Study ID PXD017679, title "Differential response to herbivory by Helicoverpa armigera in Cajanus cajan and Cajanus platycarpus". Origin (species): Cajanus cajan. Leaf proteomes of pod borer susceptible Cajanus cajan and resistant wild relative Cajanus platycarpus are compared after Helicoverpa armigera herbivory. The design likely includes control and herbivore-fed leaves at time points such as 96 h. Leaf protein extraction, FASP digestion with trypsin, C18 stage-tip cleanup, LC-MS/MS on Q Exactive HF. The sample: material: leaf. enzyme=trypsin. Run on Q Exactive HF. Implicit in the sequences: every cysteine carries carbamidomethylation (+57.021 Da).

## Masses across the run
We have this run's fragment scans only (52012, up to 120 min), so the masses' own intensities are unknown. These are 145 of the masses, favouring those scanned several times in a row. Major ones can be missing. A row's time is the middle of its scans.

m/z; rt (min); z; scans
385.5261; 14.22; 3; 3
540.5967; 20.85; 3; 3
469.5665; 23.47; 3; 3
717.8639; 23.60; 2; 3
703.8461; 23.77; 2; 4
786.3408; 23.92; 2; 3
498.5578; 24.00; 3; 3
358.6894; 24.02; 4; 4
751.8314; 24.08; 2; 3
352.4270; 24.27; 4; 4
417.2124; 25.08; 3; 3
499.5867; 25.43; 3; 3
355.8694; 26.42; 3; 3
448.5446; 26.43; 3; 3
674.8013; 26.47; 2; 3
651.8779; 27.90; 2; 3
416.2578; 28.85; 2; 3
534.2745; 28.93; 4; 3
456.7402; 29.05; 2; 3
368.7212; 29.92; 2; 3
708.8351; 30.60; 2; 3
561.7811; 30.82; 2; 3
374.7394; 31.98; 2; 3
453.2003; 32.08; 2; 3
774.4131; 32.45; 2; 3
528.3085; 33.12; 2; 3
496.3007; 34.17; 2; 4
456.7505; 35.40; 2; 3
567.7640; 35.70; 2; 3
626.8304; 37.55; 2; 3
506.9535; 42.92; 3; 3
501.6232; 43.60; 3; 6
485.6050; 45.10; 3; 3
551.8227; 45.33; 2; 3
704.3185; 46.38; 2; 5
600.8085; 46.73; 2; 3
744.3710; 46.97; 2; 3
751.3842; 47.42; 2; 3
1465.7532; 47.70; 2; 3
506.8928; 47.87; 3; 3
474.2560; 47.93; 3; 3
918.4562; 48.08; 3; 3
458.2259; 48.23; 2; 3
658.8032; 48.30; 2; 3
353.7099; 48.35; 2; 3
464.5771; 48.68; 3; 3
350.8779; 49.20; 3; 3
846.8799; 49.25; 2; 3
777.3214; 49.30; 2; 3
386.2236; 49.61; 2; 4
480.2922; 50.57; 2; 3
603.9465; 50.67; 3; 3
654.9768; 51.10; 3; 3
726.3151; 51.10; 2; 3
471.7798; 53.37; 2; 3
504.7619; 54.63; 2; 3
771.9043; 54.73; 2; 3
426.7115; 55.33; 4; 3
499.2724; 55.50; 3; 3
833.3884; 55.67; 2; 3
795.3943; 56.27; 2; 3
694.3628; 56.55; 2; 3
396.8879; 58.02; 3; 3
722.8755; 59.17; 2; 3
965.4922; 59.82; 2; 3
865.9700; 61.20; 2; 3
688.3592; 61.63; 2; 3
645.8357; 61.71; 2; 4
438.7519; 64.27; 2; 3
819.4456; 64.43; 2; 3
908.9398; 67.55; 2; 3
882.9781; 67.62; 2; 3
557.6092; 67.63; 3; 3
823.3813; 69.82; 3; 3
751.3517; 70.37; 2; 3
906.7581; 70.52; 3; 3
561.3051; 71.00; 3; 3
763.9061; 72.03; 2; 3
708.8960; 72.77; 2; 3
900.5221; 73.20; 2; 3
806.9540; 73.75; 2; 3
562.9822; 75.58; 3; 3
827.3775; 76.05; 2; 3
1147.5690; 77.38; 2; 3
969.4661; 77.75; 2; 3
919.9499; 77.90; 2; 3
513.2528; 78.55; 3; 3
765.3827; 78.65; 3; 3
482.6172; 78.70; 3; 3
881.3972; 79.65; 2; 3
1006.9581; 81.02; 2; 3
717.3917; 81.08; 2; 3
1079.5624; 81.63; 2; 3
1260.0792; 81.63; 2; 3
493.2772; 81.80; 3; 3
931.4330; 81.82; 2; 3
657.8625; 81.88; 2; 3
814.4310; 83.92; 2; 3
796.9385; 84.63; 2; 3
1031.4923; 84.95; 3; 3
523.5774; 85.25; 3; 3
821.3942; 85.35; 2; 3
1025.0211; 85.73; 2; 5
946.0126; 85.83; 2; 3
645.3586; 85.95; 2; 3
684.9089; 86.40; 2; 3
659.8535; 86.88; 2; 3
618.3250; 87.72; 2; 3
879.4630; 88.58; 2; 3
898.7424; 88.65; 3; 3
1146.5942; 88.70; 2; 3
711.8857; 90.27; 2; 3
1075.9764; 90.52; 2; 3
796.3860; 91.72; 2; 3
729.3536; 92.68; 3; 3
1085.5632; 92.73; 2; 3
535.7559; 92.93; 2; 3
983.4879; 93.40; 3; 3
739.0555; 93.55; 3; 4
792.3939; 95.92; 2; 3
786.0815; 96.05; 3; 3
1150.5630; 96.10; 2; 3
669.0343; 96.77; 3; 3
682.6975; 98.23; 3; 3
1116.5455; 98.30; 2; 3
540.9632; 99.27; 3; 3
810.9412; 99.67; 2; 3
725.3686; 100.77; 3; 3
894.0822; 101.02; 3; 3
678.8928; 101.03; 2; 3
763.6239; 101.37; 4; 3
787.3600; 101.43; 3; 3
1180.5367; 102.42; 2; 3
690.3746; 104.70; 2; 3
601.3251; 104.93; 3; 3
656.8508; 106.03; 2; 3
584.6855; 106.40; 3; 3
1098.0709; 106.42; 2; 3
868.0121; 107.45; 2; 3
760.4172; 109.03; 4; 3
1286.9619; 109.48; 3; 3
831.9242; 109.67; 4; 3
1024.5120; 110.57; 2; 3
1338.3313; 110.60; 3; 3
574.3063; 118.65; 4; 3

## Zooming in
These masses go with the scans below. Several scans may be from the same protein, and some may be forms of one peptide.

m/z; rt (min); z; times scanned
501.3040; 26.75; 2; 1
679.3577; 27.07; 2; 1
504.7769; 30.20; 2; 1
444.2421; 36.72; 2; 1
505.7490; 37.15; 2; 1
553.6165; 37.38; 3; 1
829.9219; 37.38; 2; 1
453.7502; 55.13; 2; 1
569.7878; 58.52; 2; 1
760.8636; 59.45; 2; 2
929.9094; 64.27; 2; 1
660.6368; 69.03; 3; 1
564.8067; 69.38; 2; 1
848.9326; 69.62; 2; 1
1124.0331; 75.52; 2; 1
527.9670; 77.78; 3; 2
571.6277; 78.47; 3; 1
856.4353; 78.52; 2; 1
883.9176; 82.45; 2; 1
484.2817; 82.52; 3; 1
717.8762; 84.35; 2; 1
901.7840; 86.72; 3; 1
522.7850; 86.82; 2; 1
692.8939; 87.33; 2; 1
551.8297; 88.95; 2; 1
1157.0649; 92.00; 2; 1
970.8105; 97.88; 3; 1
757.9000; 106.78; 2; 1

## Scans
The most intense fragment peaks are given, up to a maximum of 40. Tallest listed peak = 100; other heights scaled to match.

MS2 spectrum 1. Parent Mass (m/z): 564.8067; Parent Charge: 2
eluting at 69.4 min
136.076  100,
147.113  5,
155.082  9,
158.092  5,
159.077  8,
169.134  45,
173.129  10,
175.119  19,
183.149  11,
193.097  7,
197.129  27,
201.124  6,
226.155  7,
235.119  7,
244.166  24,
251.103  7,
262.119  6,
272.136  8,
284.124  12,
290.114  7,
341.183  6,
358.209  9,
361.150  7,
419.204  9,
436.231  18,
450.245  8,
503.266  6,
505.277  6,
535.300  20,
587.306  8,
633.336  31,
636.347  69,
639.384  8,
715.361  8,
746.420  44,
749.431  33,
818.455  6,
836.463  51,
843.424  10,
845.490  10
Fragment ions: {"147.113": "y1", "244.166": "y2", "358.209": "y3", "505.277": "y4", "633.336": "y6", "746.420": "y7", "845.490": "y8", "284.124": "b3", "226.155": "y2-H2O", "341.183": "y3-NH3", "159.077": "a2"}
Candidates: {"DAPVLGAFNPK": 0.99}
From: Ribonuclease (KK1_015148, A0A151SY48)

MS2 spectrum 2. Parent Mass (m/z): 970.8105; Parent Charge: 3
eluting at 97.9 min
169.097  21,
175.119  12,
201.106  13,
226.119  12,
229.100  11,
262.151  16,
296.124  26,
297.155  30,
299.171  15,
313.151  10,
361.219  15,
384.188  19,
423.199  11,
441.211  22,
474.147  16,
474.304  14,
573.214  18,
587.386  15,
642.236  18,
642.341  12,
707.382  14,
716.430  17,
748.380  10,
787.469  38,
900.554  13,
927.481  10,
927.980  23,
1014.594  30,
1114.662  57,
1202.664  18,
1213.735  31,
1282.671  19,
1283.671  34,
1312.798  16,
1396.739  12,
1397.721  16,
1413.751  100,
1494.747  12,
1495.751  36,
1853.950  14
Fragment ions: {"175.119": "y1", "262.151": "y2", "361.219": "y3", "474.304": "y4", "587.386": "y5", "716.430": "y6", "787.469": "y7", "900.554": "y8", "1014.594": "y9", "1202.664": "y11", "1413.751": "y13", "707.382": "y13++", "1853.950": "y18", "927.481": "y18++", "226.119": "internal PAG", "299.171": "internal NIA", "313.151": "internal SQP", "441.211": "internal PAGSQ", "927.980": "y18++ iso1"}
Candidates: {"VDSDDAVSPAPPAGSQPNGMNIAELIVSR picked at isotope +3": 0.90}
From: Ribonuclease (KK1_015148, A0A151SY48)

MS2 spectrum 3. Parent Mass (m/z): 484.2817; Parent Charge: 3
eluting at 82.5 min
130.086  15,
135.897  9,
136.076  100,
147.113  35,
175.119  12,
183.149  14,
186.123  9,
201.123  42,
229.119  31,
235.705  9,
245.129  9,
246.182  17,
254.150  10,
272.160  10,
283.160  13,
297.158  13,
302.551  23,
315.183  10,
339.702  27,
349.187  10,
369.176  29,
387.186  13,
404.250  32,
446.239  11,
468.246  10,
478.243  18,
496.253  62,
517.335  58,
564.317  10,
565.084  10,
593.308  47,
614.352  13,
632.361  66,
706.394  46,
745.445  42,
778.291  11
Fragment ions: {"147.113": "y1", "246.182": "y2", "404.250": "y4", "517.335": "y5", "632.361": "y6", "745.445": "y7", "349.187": "b3", "496.253": "b4", "593.308": "b5", "297.158": "b5++", "706.394": "b6", "130.086": "y1-NH3", "614.352": "y6-H2O", "478.243": "b4-H2O", "186.123": "internal GK", "201.123": "internal TV", "229.119": "internal ID", "245.129": "internal FP", "254.150": "internal LGT-H2O", "272.160": "internal LGT", "387.186": "internal DLGT", "136.076": "imm Y"}
Candidates: {"YGKFPIIDLGTVK": 0.99}
From: NAB domain-containing protein (KK1_010891, A0A151TXD9)

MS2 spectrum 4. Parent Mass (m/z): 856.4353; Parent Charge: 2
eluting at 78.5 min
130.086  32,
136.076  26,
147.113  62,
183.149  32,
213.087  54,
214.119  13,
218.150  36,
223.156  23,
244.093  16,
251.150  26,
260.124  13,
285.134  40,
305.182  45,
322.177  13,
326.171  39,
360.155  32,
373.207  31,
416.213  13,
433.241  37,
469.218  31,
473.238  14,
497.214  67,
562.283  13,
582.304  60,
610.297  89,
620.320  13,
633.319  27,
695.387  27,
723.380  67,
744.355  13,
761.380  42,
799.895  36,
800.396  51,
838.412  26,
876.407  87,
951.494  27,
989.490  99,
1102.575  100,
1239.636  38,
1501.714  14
Fragment ions: {"147.113": "y1", "218.150": "y2", "305.182": "y3", "433.241": "y4", "562.283": "y5", "633.319": "y6", "761.380": "y7", "876.407": "y8", "989.490": "y9", "1102.575": "y10", "1239.636": "y11", "620.320": "y11++", "799.895": "y14++", "326.171": "b3", "473.238": "b4", "610.297": "b5", "723.380": "b6", "951.494": "b8", "130.086": "y1-NH3", "416.213": "y4-NH3", "744.355": "y7-NH3", "183.149": "a2", "582.304": "a5", "695.387": "a6", "213.087": "internal PD", "223.156": "internal HL-CO", "244.093": "internal DQ", "251.150": "internal HL", "285.134": "internal FH", "360.155": "internal PDF", "497.214": "internal PDFH", "800.396": "y14++ iso1"}
Candidates: {"IPDFHLLDQAEQSAK": 0.99}
From: Ribonuclease (KK1_015148, A0A151SY48)

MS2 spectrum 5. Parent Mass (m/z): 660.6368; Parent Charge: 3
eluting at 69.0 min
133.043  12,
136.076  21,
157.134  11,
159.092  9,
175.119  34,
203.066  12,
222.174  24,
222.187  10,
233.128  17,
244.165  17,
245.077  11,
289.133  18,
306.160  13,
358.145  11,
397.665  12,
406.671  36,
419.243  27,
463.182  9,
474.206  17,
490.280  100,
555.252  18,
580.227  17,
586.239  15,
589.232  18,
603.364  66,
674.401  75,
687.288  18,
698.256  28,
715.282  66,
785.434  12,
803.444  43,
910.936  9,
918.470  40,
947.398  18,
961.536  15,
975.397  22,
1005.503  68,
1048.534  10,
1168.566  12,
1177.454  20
Fragment ions: {"175.119": "y1", "306.160": "y2", "419.243": "y3", "490.280": "y4", "603.364": "y5", "674.401": "y6", "803.444": "y7", "918.470": "y8", "1005.503": "y9", "1168.566": "y10", "586.239": "b5", "715.282": "b6", "358.145": "b6++", "406.671": "b7++", "975.397": "b8", "1177.454": "b10", "589.232": "b10++", "289.133": "y2-NH3", "785.434": "y7-H2O", "698.256": "b6-NH3", "397.665": "b7-H2O++", "580.227": "b10-H2O++", "133.043": "a1", "687.288": "a6", "947.398": "a8", "203.066": "internal SD", "245.077": "internal DE", "463.182": "internal PYSD", "555.252": "internal PGRDE", "136.076": "imm Y"}
Candidates: {"CPGRDEPYSDEAIALMR": 0.99}
From: Ribonuclease (KK1_015148, A0A151SY48)

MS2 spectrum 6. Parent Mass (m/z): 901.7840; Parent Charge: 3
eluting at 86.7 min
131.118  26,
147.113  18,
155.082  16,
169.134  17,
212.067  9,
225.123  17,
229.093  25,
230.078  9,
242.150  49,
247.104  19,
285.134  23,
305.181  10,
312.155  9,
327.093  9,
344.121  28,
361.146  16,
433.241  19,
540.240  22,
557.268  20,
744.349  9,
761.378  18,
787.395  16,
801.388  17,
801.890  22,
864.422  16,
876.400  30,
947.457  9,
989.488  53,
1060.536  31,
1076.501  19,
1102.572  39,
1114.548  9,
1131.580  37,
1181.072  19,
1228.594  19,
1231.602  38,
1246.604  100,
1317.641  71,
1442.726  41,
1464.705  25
Against scan 4, this peptide measures about 991.47 Da heavier. Recurring here: that scan's y1, y3, y4, y7, y8, y9 and y10. Shifted by that mass: that scan's b3 to 1317.641 (b12 here), b4 to 1464.705 (b13 here).
Fragment ions: {"147.113": "y1", "305.181": "y3", "433.241": "y4", "761.378": "y7", "876.400": "y8", "989.488": "y9", "1102.572": "y10", "1181.072": "y21++", "1231.602": "y22++", "242.150": "b2", "1317.641": "b12", "1464.705": "b13", "801.388": "b14++", "744.349": "y7-NH3", "225.123": "b2-NH3", "285.134": "internal FH", "801.890": "b14++ iso1"}
Candidates: {"LQTSFGSDRIPDFHLLDQAEQSAK": 0.90}
From: Ribonuclease (KK1_015148, A0A151SY48)

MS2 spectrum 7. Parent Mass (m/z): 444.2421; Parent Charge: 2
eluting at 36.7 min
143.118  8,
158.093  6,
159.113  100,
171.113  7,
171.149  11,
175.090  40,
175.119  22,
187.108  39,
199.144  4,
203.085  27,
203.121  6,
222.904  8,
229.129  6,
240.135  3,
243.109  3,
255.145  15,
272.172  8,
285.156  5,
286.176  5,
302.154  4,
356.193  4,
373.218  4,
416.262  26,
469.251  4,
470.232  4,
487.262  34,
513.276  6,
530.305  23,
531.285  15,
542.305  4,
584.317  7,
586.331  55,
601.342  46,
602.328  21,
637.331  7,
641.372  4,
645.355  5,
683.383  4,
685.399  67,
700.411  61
Fragment ions: {"175.119": "y1", "272.172": "y2", "373.218": "y3", "487.262": "y4", "586.331": "y5", "685.399": "y6", "203.085": "b2", "302.154": "b3", "158.093": "y1-NH3", "255.145": "y2-NH3", "356.193": "y3-NH3", "469.251": "y4-H2O", "470.232": "y4-NH3", "285.156": "y5-NH3++", "175.090": "a2", "171.149": "internal VV-CO", "199.144": "internal VV"}
Candidates: {"AMVVNTPR": 0.99}
From: Ribonuclease (KK1_015148, A0A151SY48)

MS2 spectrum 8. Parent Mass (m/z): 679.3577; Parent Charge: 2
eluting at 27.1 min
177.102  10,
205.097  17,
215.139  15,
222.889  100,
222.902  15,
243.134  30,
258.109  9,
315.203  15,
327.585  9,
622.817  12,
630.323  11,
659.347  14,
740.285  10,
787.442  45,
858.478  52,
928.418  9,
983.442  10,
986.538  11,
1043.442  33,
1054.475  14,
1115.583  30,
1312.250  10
Fragment ions: {"659.347": "y6", "787.442": "y7", "858.478": "y8", "986.538": "y9", "1115.583": "y10", "622.817": "y11++", "243.134": "b2", "215.139": "a2", "258.109": "internal EQ"}
Candidates: {"LEEQAKQEGLGR": 0.99}
From: Ribonuclease (KK1_015148, A0A151SY48)

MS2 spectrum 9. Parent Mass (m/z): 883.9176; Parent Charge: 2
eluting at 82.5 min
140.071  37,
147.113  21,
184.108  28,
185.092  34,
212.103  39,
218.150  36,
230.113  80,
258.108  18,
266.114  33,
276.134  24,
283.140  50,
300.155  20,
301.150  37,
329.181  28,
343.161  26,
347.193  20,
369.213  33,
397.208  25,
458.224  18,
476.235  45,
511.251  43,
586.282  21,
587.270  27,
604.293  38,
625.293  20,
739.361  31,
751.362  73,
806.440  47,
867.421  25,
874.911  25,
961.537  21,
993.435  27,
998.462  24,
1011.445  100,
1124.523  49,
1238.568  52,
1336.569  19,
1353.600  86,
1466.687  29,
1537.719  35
Fragment ions: {"147.113": "y1", "218.150": "y2", "347.193": "y3", "476.235": "y4", "604.293": "y5", "751.362": "y6", "1011.445": "y8", "1124.523": "y9", "1238.568": "y10", "1353.600": "y11", "1466.687": "y12", "1537.719": "y13", "230.113": "b2", "301.150": "b3", "329.181": "y3-H2O", "458.224": "y4-H2O", "586.282": "y5-H2O", "587.270": "y5-NH3", "993.435": "y8-H2O", "1336.569": "y11-NH3", "212.103": "b2-H2O", "283.140": "b3-H2O", "397.208": "b4-NH3", "511.251": "b5-H2O", "625.293": "b6-H2O", "739.361": "b7-NH3", "867.421": "b8-H2O", "998.462": "b9-H2O", "874.911": "prec-H2O++", "258.108": "internal QE", "276.134": "internal FQ", "300.155": "internal ALD", "343.161": "internal LDN"}
Candidates: {"QTALDNLEMFQEEAK": 0.99}
From: Ribonuclease (KK1_015148, A0A151SY48)

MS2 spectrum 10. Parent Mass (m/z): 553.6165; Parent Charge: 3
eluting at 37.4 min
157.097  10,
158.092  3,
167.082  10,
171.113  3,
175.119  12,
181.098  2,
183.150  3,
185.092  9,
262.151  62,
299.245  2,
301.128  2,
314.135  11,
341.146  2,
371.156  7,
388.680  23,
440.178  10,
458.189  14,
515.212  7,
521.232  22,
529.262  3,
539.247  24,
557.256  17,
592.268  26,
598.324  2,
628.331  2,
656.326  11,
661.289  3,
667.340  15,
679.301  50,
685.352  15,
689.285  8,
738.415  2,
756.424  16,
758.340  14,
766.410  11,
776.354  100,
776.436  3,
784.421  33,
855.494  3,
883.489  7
Fragment ions: {"175.119": "y1", "262.151": "y2", "521.232": "y5", "592.268": "y6", "679.301": "y7", "776.354": "y8", "388.680": "y8++", "598.324": "b6", "685.352": "b7", "784.421": "b8", "883.489": "b9", "158.092": "y1-NH3", "661.289": "y7-H2O", "758.340": "y8-H2O", "667.340": "b7-H2O", "766.410": "b8-H2O", "756.424": "a8", "855.494": "a9", "157.097": "internal PS-CO", "167.082": "internal PS-H2O", "185.092": "internal PS", "314.135": "internal PTD", "371.156": "internal PTDG", "458.189": "internal PTDGS", "515.212": "internal PSAGSD", "557.256": "internal PTDGSV"}
Candidates: {"KVPTDGSVVPSAGSDSR": 0.99}
From: Ribonuclease (KK1_015148, A0A151SY48)

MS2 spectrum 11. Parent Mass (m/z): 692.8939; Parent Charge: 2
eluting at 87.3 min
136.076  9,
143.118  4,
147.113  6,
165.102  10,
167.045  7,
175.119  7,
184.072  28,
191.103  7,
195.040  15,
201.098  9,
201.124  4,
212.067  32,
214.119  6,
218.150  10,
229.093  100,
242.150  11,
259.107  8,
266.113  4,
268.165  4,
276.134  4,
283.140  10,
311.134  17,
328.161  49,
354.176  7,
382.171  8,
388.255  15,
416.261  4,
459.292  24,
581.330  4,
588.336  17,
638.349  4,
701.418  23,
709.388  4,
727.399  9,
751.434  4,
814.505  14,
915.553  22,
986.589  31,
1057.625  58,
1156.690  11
Fragment ions: {"147.113": "y1", "218.150": "y2", "388.255": "y4", "459.292": "y5", "588.336": "y6", "701.418": "y7", "814.505": "y8", "915.553": "y9", "986.589": "y10", "1057.625": "y11", "1156.690": "y12", "229.093": "b2", "328.161": "b3", "201.124": "y2-NH3", "212.067": "b2-NH3", "311.134": "b3-NH3", "382.171": "b4-NH3", "201.098": "a2", "214.119": "internal NV", "242.150": "internal VAA"}
Candidates: {"NNVAATLLEAGLAK": 0.99}
From: Ribonuclease (KK1_015148, A0A151SY48)

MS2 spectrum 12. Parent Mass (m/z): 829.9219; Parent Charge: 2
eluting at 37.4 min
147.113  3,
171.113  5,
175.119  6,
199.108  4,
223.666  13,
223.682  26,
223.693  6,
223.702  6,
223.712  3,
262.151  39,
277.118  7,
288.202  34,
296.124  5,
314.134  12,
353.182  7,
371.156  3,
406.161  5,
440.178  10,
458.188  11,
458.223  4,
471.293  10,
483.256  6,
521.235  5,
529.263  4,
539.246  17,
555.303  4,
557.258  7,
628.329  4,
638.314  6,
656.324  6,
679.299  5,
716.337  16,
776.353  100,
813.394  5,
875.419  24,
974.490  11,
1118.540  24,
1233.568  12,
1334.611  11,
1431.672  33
The same neutral mass as scan 10, at another charge and at about the same time. Shared peaks include scan 10's y1, y2, y5, y7 and y8.
Fragment ions: {"175.119": "y1", "262.151": "y2", "521.235": "y5", "679.299": "y7", "776.353": "y8", "875.419": "y9", "974.490": "y10", "1118.540": "y12", "1233.568": "y13", "1334.611": "y14", "1431.672": "y15", "716.337": "y15++", "171.113": "internal PT-CO", "199.108": "internal PT", "296.124": "internal PTD-H2O", "314.134": "internal PTD", "371.156": "internal PTDG", "458.188": "internal PTDGS", "557.258": "internal PTDGSV"}
Candidates: {"KVPTDGSVVPSAGSDSR": 0.99}
From: Ribonuclease (KK1_015148, A0A151SY48)

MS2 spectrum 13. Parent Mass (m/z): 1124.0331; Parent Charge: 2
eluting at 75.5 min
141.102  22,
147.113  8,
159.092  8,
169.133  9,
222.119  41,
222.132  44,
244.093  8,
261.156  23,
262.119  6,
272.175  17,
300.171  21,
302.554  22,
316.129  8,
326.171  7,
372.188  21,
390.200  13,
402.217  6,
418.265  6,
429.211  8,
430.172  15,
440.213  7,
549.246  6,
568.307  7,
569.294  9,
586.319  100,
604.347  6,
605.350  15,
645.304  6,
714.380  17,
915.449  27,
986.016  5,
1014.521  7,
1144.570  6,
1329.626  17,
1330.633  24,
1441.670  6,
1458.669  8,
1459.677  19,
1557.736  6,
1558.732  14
Fragment ions: {"147.113": "y1", "261.156": "y2", "390.200": "y3", "586.319": "y5", "714.380": "y7", "915.449": "y9", "1014.521": "y10", "1329.626": "y13", "1458.669": "y14", "1557.736": "y15", "300.171": "b2", "429.211": "b3", "372.188": "y3-H2O", "568.307": "y5-H2O", "569.294": "y5-NH3", "272.175": "a2", "244.093": "internal EN", "262.119": "internal NF", "316.129": "internal WE", "326.171": "internal PVE", "430.172": "internal WEN", "440.213": "internal PVEN", "159.092": "imm W", "1330.633": "y13 iso1"}
Candidates: {"IWENFVEGEEVSNGAPVENK": 0.99}
From: Ribonuclease (KK1_015148, A0A151SY48)

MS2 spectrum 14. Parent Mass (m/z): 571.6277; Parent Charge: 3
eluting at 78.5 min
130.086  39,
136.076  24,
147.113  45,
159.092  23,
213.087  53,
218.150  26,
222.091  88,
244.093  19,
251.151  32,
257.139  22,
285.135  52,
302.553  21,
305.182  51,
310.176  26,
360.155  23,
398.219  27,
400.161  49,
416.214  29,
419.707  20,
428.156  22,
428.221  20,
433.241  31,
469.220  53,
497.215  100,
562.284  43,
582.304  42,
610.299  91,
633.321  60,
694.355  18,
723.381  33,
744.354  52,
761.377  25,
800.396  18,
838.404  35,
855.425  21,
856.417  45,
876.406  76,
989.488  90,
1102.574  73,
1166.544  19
Fragment ions: {"147.113": "y1", "218.150": "y2", "305.182": "y3", "433.241": "y4", "562.284": "y5", "633.321": "y6", "761.377": "y7", "876.406": "y8", "989.488": "y9", "1102.574": "y10", "610.299": "b5", "723.381": "b6", "130.086": "y1-NH3", "416.214": "y4-NH3", "744.354": "y7-NH3", "582.304": "a5", "213.087": "internal PD", "244.093": "internal DQ", "251.151": "internal HL", "257.139": "internal FH-CO", "285.135": "internal FH", "360.155": "internal PDF", "398.219": "internal FHL", "400.161": "internal DFH", "497.215": "internal PDFH"}
Candidates: {"IPDFHLLDQAEQSAK picked at isotope +1": 0.99}
From: Ribonuclease (KK1_015148, A0A151SY48)

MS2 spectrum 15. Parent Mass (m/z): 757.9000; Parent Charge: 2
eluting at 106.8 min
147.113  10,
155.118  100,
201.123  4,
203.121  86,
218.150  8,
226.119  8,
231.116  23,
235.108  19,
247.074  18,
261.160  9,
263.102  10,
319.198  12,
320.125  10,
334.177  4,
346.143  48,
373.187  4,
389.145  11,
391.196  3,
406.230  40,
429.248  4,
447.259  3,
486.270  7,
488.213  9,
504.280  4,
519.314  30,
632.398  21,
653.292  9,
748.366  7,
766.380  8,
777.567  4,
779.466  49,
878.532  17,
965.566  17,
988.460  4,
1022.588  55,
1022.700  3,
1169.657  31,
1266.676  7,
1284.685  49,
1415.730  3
Fragment ions: {"147.113": "y1", "218.150": "y2", "319.198": "y3", "406.230": "y4", "519.314": "y5", "632.398": "y6", "779.466": "y7", "878.532": "y8", "965.566": "y9", "1022.588": "y10", "1169.657": "y11", "1284.685": "y12", "1415.730": "y13", "231.116": "b2", "346.143": "b3", "201.123": "y2-NH3", "1266.676": "y12-H2O", "203.121": "a2", "235.108": "internal DF-CO", "247.074": "internal MD", "261.160": "internal FL", "263.102": "internal DF", "320.125": "internal DFG", "334.177": "internal SVF", "391.196": "internal FGSV", "447.259": "internal SVFL"}
Candidates: {"VMDFGSVFLLSTAK": 0.99}
From: Ribonuclease (KK1_015148, A0A151SY48)

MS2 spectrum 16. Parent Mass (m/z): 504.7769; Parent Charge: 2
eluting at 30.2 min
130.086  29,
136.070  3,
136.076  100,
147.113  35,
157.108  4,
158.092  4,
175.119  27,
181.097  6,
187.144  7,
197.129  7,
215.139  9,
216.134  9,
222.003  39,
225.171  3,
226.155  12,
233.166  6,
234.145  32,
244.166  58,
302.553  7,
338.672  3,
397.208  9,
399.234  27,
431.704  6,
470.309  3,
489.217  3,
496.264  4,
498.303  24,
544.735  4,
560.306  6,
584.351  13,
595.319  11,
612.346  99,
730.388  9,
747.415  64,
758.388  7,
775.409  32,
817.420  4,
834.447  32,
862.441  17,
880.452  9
Fragment ions: {"147.113": "y1", "234.145": "y2", "397.208": "y3", "399.234": "b3", "498.303": "b4", "612.346": "b5", "775.409": "b6", "862.441": "b7", "130.086": "y1-NH3", "216.134": "y2-H2O", "595.319": "b5-NH3", "758.388": "b6-NH3", "470.309": "a4", "584.351": "a5", "747.415": "a6", "834.447": "a7", "496.264": "prec-NH3++", "136.076": "imm Y"}
Candidates: {"RLEVNYSK": 0.99}
From: Polypyrimidine tract-binding protein isogeny 3 (KK1_032469, A0A151RTW0)

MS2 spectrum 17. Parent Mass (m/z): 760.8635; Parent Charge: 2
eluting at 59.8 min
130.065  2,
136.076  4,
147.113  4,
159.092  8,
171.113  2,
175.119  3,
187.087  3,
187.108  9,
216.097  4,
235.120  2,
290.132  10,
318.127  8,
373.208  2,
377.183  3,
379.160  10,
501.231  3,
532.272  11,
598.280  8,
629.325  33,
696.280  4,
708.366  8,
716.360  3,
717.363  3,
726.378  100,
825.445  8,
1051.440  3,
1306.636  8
Fragment ions: {"147.113": "y1", "532.272": "y5", "629.325": "y6", "726.378": "y7", "825.445": "y8", "318.127": "b2", "696.280": "b5", "708.366": "y7-H2O", "290.132": "a2", "216.097": "internal TN", "377.183": "internal NYV", "379.160": "internal TNY", "136.076": "imm Y", "159.092": "imm W"}
Candidates: {"MWTNYVPPPSNSK": 0.99}
From: Ribonuclease (KK1_015148, A0A151SY48)

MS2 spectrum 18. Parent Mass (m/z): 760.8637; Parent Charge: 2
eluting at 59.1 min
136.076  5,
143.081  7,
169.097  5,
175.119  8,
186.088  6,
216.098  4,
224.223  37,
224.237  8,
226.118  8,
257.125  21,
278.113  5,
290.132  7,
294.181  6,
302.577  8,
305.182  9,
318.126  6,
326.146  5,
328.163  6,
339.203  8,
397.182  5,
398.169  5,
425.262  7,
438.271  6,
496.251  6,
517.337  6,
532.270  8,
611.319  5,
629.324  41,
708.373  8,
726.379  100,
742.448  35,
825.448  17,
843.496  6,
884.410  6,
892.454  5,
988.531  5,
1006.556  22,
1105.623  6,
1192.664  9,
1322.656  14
Same precursor as scan 17. Recurring here: that scan's b2, y5, y6, y7 and y8.
Fragment ions: {"532.270": "y5", "629.324": "y6", "726.379": "y7", "825.448": "y8", "318.126": "b2", "611.319": "y6-H2O", "708.373": "y7-H2O", "290.132": "a2", "216.098": "internal TN", "278.113": "internal NY", "294.181": "internal VPP", "136.076": "imm Y"}
Candidates: {"MWTNYVPPPSNSK": 0.90}
From: Ribonuclease (KK1_015148, A0A151SY48)

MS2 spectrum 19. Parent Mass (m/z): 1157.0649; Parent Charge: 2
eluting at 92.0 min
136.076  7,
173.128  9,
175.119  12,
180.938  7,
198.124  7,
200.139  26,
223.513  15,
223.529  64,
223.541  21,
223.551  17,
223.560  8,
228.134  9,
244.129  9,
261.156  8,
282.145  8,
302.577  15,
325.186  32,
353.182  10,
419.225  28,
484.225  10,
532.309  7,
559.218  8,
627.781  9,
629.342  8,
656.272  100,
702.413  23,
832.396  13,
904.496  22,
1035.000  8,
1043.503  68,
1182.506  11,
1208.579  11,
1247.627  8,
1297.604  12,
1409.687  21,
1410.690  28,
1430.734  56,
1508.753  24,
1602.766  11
Fragment ions: {"261.156": "y2", "419.225": "y4", "532.309": "y5", "702.413": "y7", "904.496": "y9", "1430.734": "y14", "1602.766": "y16", "1043.503": "y21++", "228.134": "b2", "325.186": "b3", "244.129": "y2-NH3", "200.139": "a2", "282.145": "internal PPS", "353.182": "internal PPSA", "484.225": "internal PPSAM", "559.218": "internal PSAMGD"}
Candidates: {"NLPPSAMGDPSNLDAMGLLSANK": 0.90}
From: Ribonuclease (KK1_015148, A0A151SY48)

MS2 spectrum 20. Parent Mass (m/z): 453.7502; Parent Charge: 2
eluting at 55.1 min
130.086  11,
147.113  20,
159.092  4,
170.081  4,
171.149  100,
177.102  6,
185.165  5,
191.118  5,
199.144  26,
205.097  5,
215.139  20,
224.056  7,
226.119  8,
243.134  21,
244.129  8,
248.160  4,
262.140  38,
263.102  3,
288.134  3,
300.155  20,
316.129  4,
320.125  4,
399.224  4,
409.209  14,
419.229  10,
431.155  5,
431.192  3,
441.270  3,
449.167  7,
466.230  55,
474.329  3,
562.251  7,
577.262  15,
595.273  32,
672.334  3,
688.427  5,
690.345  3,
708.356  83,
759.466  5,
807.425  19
Fragment ions: {"147.113": "y1", "262.140": "y2", "409.209": "y3", "466.230": "y4", "595.273": "y5", "708.356": "y6", "807.425": "y7", "199.144": "b2", "441.270": "b4", "130.086": "y1-NH3", "244.129": "y2-H2O", "577.262": "y5-H2O", "690.345": "y6-H2O", "171.149": "a2", "177.102": "internal GF-CO", "205.097": "internal GF", "215.139": "internal LE-CO", "243.134": "internal LE", "263.102": "internal FD", "300.155": "internal LEG", "320.125": "internal GFD", "399.224": "internal VLEG", "449.167": "internal EGFD"}
Candidates: {"VVLEGFDK": 0.99}
From: Ribonuclease (KK1_015148, A0A151SY48)

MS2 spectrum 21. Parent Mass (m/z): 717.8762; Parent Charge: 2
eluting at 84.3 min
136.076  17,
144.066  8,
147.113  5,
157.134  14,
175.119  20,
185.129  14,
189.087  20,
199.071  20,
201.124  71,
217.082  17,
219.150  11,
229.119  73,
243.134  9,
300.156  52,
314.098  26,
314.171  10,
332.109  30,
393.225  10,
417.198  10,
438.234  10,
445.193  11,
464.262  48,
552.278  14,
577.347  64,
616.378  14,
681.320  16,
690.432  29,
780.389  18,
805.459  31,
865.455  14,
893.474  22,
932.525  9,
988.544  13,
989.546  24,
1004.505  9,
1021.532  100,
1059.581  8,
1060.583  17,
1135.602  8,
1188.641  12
Fragment ions: {"147.113": "y1", "438.234": "y4", "552.278": "y5", "681.320": "y6", "780.389": "y7", "893.474": "y8", "1135.602": "y10", "229.119": "b2", "300.156": "b3", "1004.505": "y9-H2O", "201.124": "a2", "314.171": "internal ALE", "136.076": "imm Y"}
Candidates: {"DLALELVENGYAK": 0.99}
From: Ribonuclease (KK1_015148, A0A151SY48)

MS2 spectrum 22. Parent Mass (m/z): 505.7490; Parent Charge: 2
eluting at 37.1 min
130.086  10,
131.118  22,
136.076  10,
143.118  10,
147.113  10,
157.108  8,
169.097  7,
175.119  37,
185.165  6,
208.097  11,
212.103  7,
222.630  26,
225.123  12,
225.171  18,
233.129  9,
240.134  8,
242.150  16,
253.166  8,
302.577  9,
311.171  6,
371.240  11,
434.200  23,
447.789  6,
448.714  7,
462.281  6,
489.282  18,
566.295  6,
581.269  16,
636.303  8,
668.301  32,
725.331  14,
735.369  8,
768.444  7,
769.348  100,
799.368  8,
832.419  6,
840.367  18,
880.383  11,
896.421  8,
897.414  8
Fragment ions: {"175.119": "y1", "434.200": "y4", "581.269": "y5", "668.301": "y6", "769.348": "y7", "897.414": "y8", "242.150": "b2", "157.108": "y1-H2O", "880.383": "y8-NH3", "225.123": "b2-NH3"}
Candidates: {"LQTSFGSDR": 0.99}
From: Ribonuclease (KK1_015148, A0A151SY48)

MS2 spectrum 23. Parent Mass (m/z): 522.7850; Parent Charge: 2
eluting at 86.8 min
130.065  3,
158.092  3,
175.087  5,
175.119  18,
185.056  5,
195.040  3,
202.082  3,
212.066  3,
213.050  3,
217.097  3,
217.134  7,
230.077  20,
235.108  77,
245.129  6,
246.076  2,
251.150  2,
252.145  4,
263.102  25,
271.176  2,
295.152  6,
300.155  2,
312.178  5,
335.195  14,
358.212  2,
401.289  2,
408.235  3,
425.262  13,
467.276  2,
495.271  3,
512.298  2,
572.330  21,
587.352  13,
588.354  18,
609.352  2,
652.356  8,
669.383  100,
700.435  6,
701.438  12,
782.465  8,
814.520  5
Fragment ions: {"175.119": "y1", "312.178": "y2", "425.262": "y3", "572.330": "y4", "669.383": "y5", "335.195": "y5++", "782.465": "y6", "263.102": "b2", "158.092": "y1-NH3", "295.152": "y2-NH3", "408.235": "y3-NH3", "652.356": "y5-NH3", "235.108": "a2", "217.134": "internal PF-CO", "245.129": "internal PF", "251.150": "internal LH", "358.212": "internal FLP", "495.271": "internal PFLH"}
Candidates: {"DFLPFLHR": 0.99}
From: Ribonuclease (KK1_015148, A0A151SY48)

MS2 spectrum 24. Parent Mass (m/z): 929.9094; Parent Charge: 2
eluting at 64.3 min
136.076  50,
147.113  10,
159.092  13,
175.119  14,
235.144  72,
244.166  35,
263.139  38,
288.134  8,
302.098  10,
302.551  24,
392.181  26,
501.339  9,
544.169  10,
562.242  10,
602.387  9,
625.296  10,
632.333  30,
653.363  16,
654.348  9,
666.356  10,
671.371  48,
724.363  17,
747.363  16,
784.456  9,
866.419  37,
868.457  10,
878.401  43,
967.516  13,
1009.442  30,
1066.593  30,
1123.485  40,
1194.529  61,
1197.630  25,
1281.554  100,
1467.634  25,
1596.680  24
Fragment ions: none made
Candidates: none found

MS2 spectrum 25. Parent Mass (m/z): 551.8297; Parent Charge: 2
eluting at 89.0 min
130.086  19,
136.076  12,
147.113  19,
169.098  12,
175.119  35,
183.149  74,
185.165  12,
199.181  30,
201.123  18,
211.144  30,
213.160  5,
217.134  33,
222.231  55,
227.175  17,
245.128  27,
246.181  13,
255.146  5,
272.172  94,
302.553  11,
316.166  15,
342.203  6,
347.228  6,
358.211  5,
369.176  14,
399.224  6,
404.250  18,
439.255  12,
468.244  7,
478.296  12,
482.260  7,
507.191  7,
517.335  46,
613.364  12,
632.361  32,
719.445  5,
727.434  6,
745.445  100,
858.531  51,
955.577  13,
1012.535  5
Relative to scan 3, the neutral mass is about 348.18 Da lighter. Shared peaks include scan 3's y1, y2, y4, y5, y6 and y7. Shifted by that mass: that scan's b5 to 245.128 (b2 here), b6 to 358.211 (b3 here).
Fragment ions: {"147.113": "y1", "246.181": "y2", "347.228": "y3", "404.250": "y4", "517.335": "y5", "632.361": "y6", "745.445": "y7", "858.531": "y8", "955.577": "y9", "478.296": "y9++", "245.128": "b2", "358.211": "b3", "130.086": "y1-NH3", "727.434": "y7-H2O", "217.134": "a2", "183.149": "internal PI-CO", "199.181": "internal II-CO", "201.123": "internal TV", "211.144": "internal PI", "227.175": "internal II", "342.203": "internal IID", "399.224": "internal IDLG", "439.255": "internal PIID"}
Candidates: {"FPIIDLGTVK": 0.99}
From: NAB domain-containing protein (KK1_010891, A0A151TXD9)

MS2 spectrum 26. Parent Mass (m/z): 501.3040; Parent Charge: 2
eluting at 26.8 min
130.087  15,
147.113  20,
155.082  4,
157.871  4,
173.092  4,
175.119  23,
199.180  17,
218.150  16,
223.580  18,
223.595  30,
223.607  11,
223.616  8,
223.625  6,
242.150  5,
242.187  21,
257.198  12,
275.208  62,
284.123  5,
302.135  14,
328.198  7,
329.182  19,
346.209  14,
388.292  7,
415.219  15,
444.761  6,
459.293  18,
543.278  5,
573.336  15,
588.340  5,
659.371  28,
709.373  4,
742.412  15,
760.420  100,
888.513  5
Fragment ions: {"147.113": "y1", "218.150": "y2", "346.209": "y3", "459.293": "y4", "588.340": "y5", "659.371": "y6", "760.420": "y7", "888.513": "y8", "444.761": "y8++", "242.187": "b2", "130.087": "y1-NH3", "328.198": "y3-H2O", "329.182": "y3-NH3", "742.412": "y7-H2O", "155.082": "internal TA-H2O", "173.092": "internal TA", "242.150": "internal LQ", "284.123": "internal TAE-H2O", "302.135": "internal TAE", "415.219": "internal TAEL"}
Candidates: {"LKTAELQAK": 0.99}
From: Ribonuclease (KK1_015148, A0A151SY48)

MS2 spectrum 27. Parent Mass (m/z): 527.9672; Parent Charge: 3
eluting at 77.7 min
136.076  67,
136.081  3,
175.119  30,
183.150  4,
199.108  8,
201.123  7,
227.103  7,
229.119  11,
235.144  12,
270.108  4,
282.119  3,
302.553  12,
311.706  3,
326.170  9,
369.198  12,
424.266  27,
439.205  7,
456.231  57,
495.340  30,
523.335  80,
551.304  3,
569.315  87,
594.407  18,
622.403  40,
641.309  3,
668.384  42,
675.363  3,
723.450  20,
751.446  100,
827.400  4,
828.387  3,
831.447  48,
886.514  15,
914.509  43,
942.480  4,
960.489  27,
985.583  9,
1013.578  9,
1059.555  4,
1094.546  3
Fragment ions: {"175.119": "y1", "369.198": "y3", "456.231": "y4", "569.315": "y5", "668.384": "y6", "831.447": "y7", "960.489": "y8", "1059.555": "y9", "424.266": "b4", "523.335": "b5", "622.403": "b6", "311.706": "b6++", "751.446": "b7", "914.509": "b8", "1013.578": "b9", "439.205": "y4-NH3", "551.304": "y5-H2O", "942.480": "y8-H2O", "495.340": "a5", "594.407": "a6", "723.450": "a7", "886.514": "a8", "985.583": "a9", "201.123": "internal LS", "229.119": "internal VE", "282.119": "internal SGH", "136.076": "imm Y"}
Candidates: {"RVPAVVEYVLSGHR": 0.99}
From: Ribonuclease (KK1_015148, A0A151SY48)

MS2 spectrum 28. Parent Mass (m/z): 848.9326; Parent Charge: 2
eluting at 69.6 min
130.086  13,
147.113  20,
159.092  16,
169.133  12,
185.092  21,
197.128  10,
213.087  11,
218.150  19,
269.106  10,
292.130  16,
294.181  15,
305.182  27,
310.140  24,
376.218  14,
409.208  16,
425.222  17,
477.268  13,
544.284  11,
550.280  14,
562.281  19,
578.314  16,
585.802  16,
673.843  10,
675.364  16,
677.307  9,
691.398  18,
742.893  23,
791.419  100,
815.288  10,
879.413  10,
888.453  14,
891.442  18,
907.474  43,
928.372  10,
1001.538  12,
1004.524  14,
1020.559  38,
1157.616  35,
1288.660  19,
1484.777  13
Fragment ions: {"147.113": "y1", "218.150": "y2", "305.182": "y3", "376.218": "y4", "477.268": "y5", "578.314": "y6", "691.398": "y7", "907.474": "y9", "1020.559": "y10", "1157.616": "y11", "1288.660": "y12", "1484.777": "y14", "742.893": "y14++", "791.419": "y15++", "213.087": "b2", "310.140": "b3", "409.208": "b4", "677.307": "b6", "891.442": "b8", "130.086": "y1-NH3", "292.130": "b3-H2O", "185.092": "a2", "169.133": "internal PV-CO", "197.128": "internal PV", "269.106": "internal MH", "294.181": "internal PPV", "425.222": "internal PPVM", "562.281": "internal PPVMH", "675.364": "internal PPVMHI"}
Candidates: {"DPPVMHITDLTTASAK": 0.99}
From: Ribonuclease (KK1_015148, A0A151SY48)

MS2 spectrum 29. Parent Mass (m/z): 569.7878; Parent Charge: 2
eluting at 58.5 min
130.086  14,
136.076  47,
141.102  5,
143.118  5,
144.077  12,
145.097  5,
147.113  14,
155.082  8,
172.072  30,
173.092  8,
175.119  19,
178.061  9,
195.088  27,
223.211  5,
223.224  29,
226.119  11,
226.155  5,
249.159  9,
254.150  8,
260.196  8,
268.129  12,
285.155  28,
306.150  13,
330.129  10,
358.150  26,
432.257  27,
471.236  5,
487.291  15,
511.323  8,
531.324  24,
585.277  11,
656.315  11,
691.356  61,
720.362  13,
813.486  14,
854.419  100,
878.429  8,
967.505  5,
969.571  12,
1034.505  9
Fragment ions: {"175.119": "y1", "432.257": "y4", "531.324": "y5", "691.356": "y6", "854.419": "y7", "967.505": "y8", "172.072": "b2", "285.155": "b3", "268.129": "b3-NH3", "144.077": "a2", "136.076": "imm Y"}
Candidates: {"NGLYCVGLSR": 0.99}
From: NAB domain-containing protein (KK1_010891, A0A151TXD9)

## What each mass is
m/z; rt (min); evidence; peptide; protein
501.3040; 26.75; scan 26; LKTAELQAK; Ribonuclease (A0A151SY48)
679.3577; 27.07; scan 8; LEEQAKQEGLGR; Ribonuclease (A0A151SY48)
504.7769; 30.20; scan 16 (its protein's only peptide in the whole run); RLEVNYSK; Polypyrimidine tract-binding protein isogeny 3 (A0A151RTW0) (rests on one peptide)
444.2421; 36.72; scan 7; AMVVNTPR; Ribonuclease (A0A151SY48)
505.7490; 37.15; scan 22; LQTSFGSDR; Ribonuclease (A0A151SY48)
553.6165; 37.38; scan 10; KVPTDGSVVPSAGSDSR; Ribonuclease (A0A151SY48)
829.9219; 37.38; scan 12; KVPTDGSVVPSAGSDSR; Ribonuclease (A0A151SY48)
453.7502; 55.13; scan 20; VVLEGFDK; Ribonuclease (A0A151SY48)
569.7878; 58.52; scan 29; NGLYCVGLSR; NAB domain-containing protein (A0A151TXD9)
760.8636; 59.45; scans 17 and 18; MWTNYVPPPSNSK; Ribonuclease (A0A151SY48)
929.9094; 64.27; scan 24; unlabelled; -
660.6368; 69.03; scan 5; CPGRDEPYSDEAIALMR; Ribonuclease (A0A151SY48)
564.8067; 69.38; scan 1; DAPVLGAFNPK; Ribonuclease (A0A151SY48)
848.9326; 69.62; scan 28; DPPVMHITDLTTASAK; Ribonuclease (A0A151SY48)
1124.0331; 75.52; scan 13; IWENFVEGEEVSNGAPVENK; Ribonuclease (A0A151SY48)
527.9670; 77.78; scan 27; RVPAVVEYVLSGHR; Ribonuclease (A0A151SY48)
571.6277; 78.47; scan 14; IPDFHLLDQAEQSAK picked at isotope +1; Ribonuclease (A0A151SY48)
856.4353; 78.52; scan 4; IPDFHLLDQAEQSAK; Ribonuclease (A0A151SY48)
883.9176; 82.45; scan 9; QTALDNLEMFQEEAK; Ribonuclease (A0A151SY48)
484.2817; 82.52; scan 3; YGKFPIIDLGTVK; NAB domain-containing protein (A0A151TXD9)
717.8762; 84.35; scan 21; DLALELVENGYAK; Ribonuclease (A0A151SY48)
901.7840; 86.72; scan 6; LQTSFGSDRIPDFHLLDQAEQSAK; Ribonuclease (A0A151SY48)
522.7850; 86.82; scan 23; DFLPFLHR; Ribonuclease (A0A151SY48)
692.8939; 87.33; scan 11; NNVAATLLEAGLAK; Ribonuclease (A0A151SY48)
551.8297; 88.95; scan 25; FPIIDLGTVK; NAB domain-containing protein (A0A151TXD9)
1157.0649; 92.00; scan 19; NLPPSAMGDPSNLDAMGLLSANK; Ribonuclease (A0A151SY48)
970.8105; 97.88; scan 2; VDSDDAVSPAPPAGSQPNGMNIAELIVSR picked at isotope +3; Ribonuclease (A0A151SY48)
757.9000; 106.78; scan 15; VMDFGSVFLLSTAK; Ribonuclease (A0A151SY48)

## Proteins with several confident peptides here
- Scans 1, 2, 4, 5, 6, 7, 8, 9, 10, 11, 12, 13, 14, 15, 17, 18, 19, 20, 21, 22, 23, 26, 27 and 28: 21 peptides of Ribonuclease (KK1_015148, A0A151SY48). These scans cover residues 137-148, 162-184, 294-301, 319-331, 348-356, 362-374, 460-519, 559-574, 578-585, 588-601, 622-638, 668-705, 711-730, 772-782, 800-807 and 945-959 of its 989 residues.
- Scans 3, 25 and 29: 3 peptides of NAB domain-containing protein (KK1_010891, A0A151TXD9). These scans cover residues 341-353 and 394-403 of its 435 residues.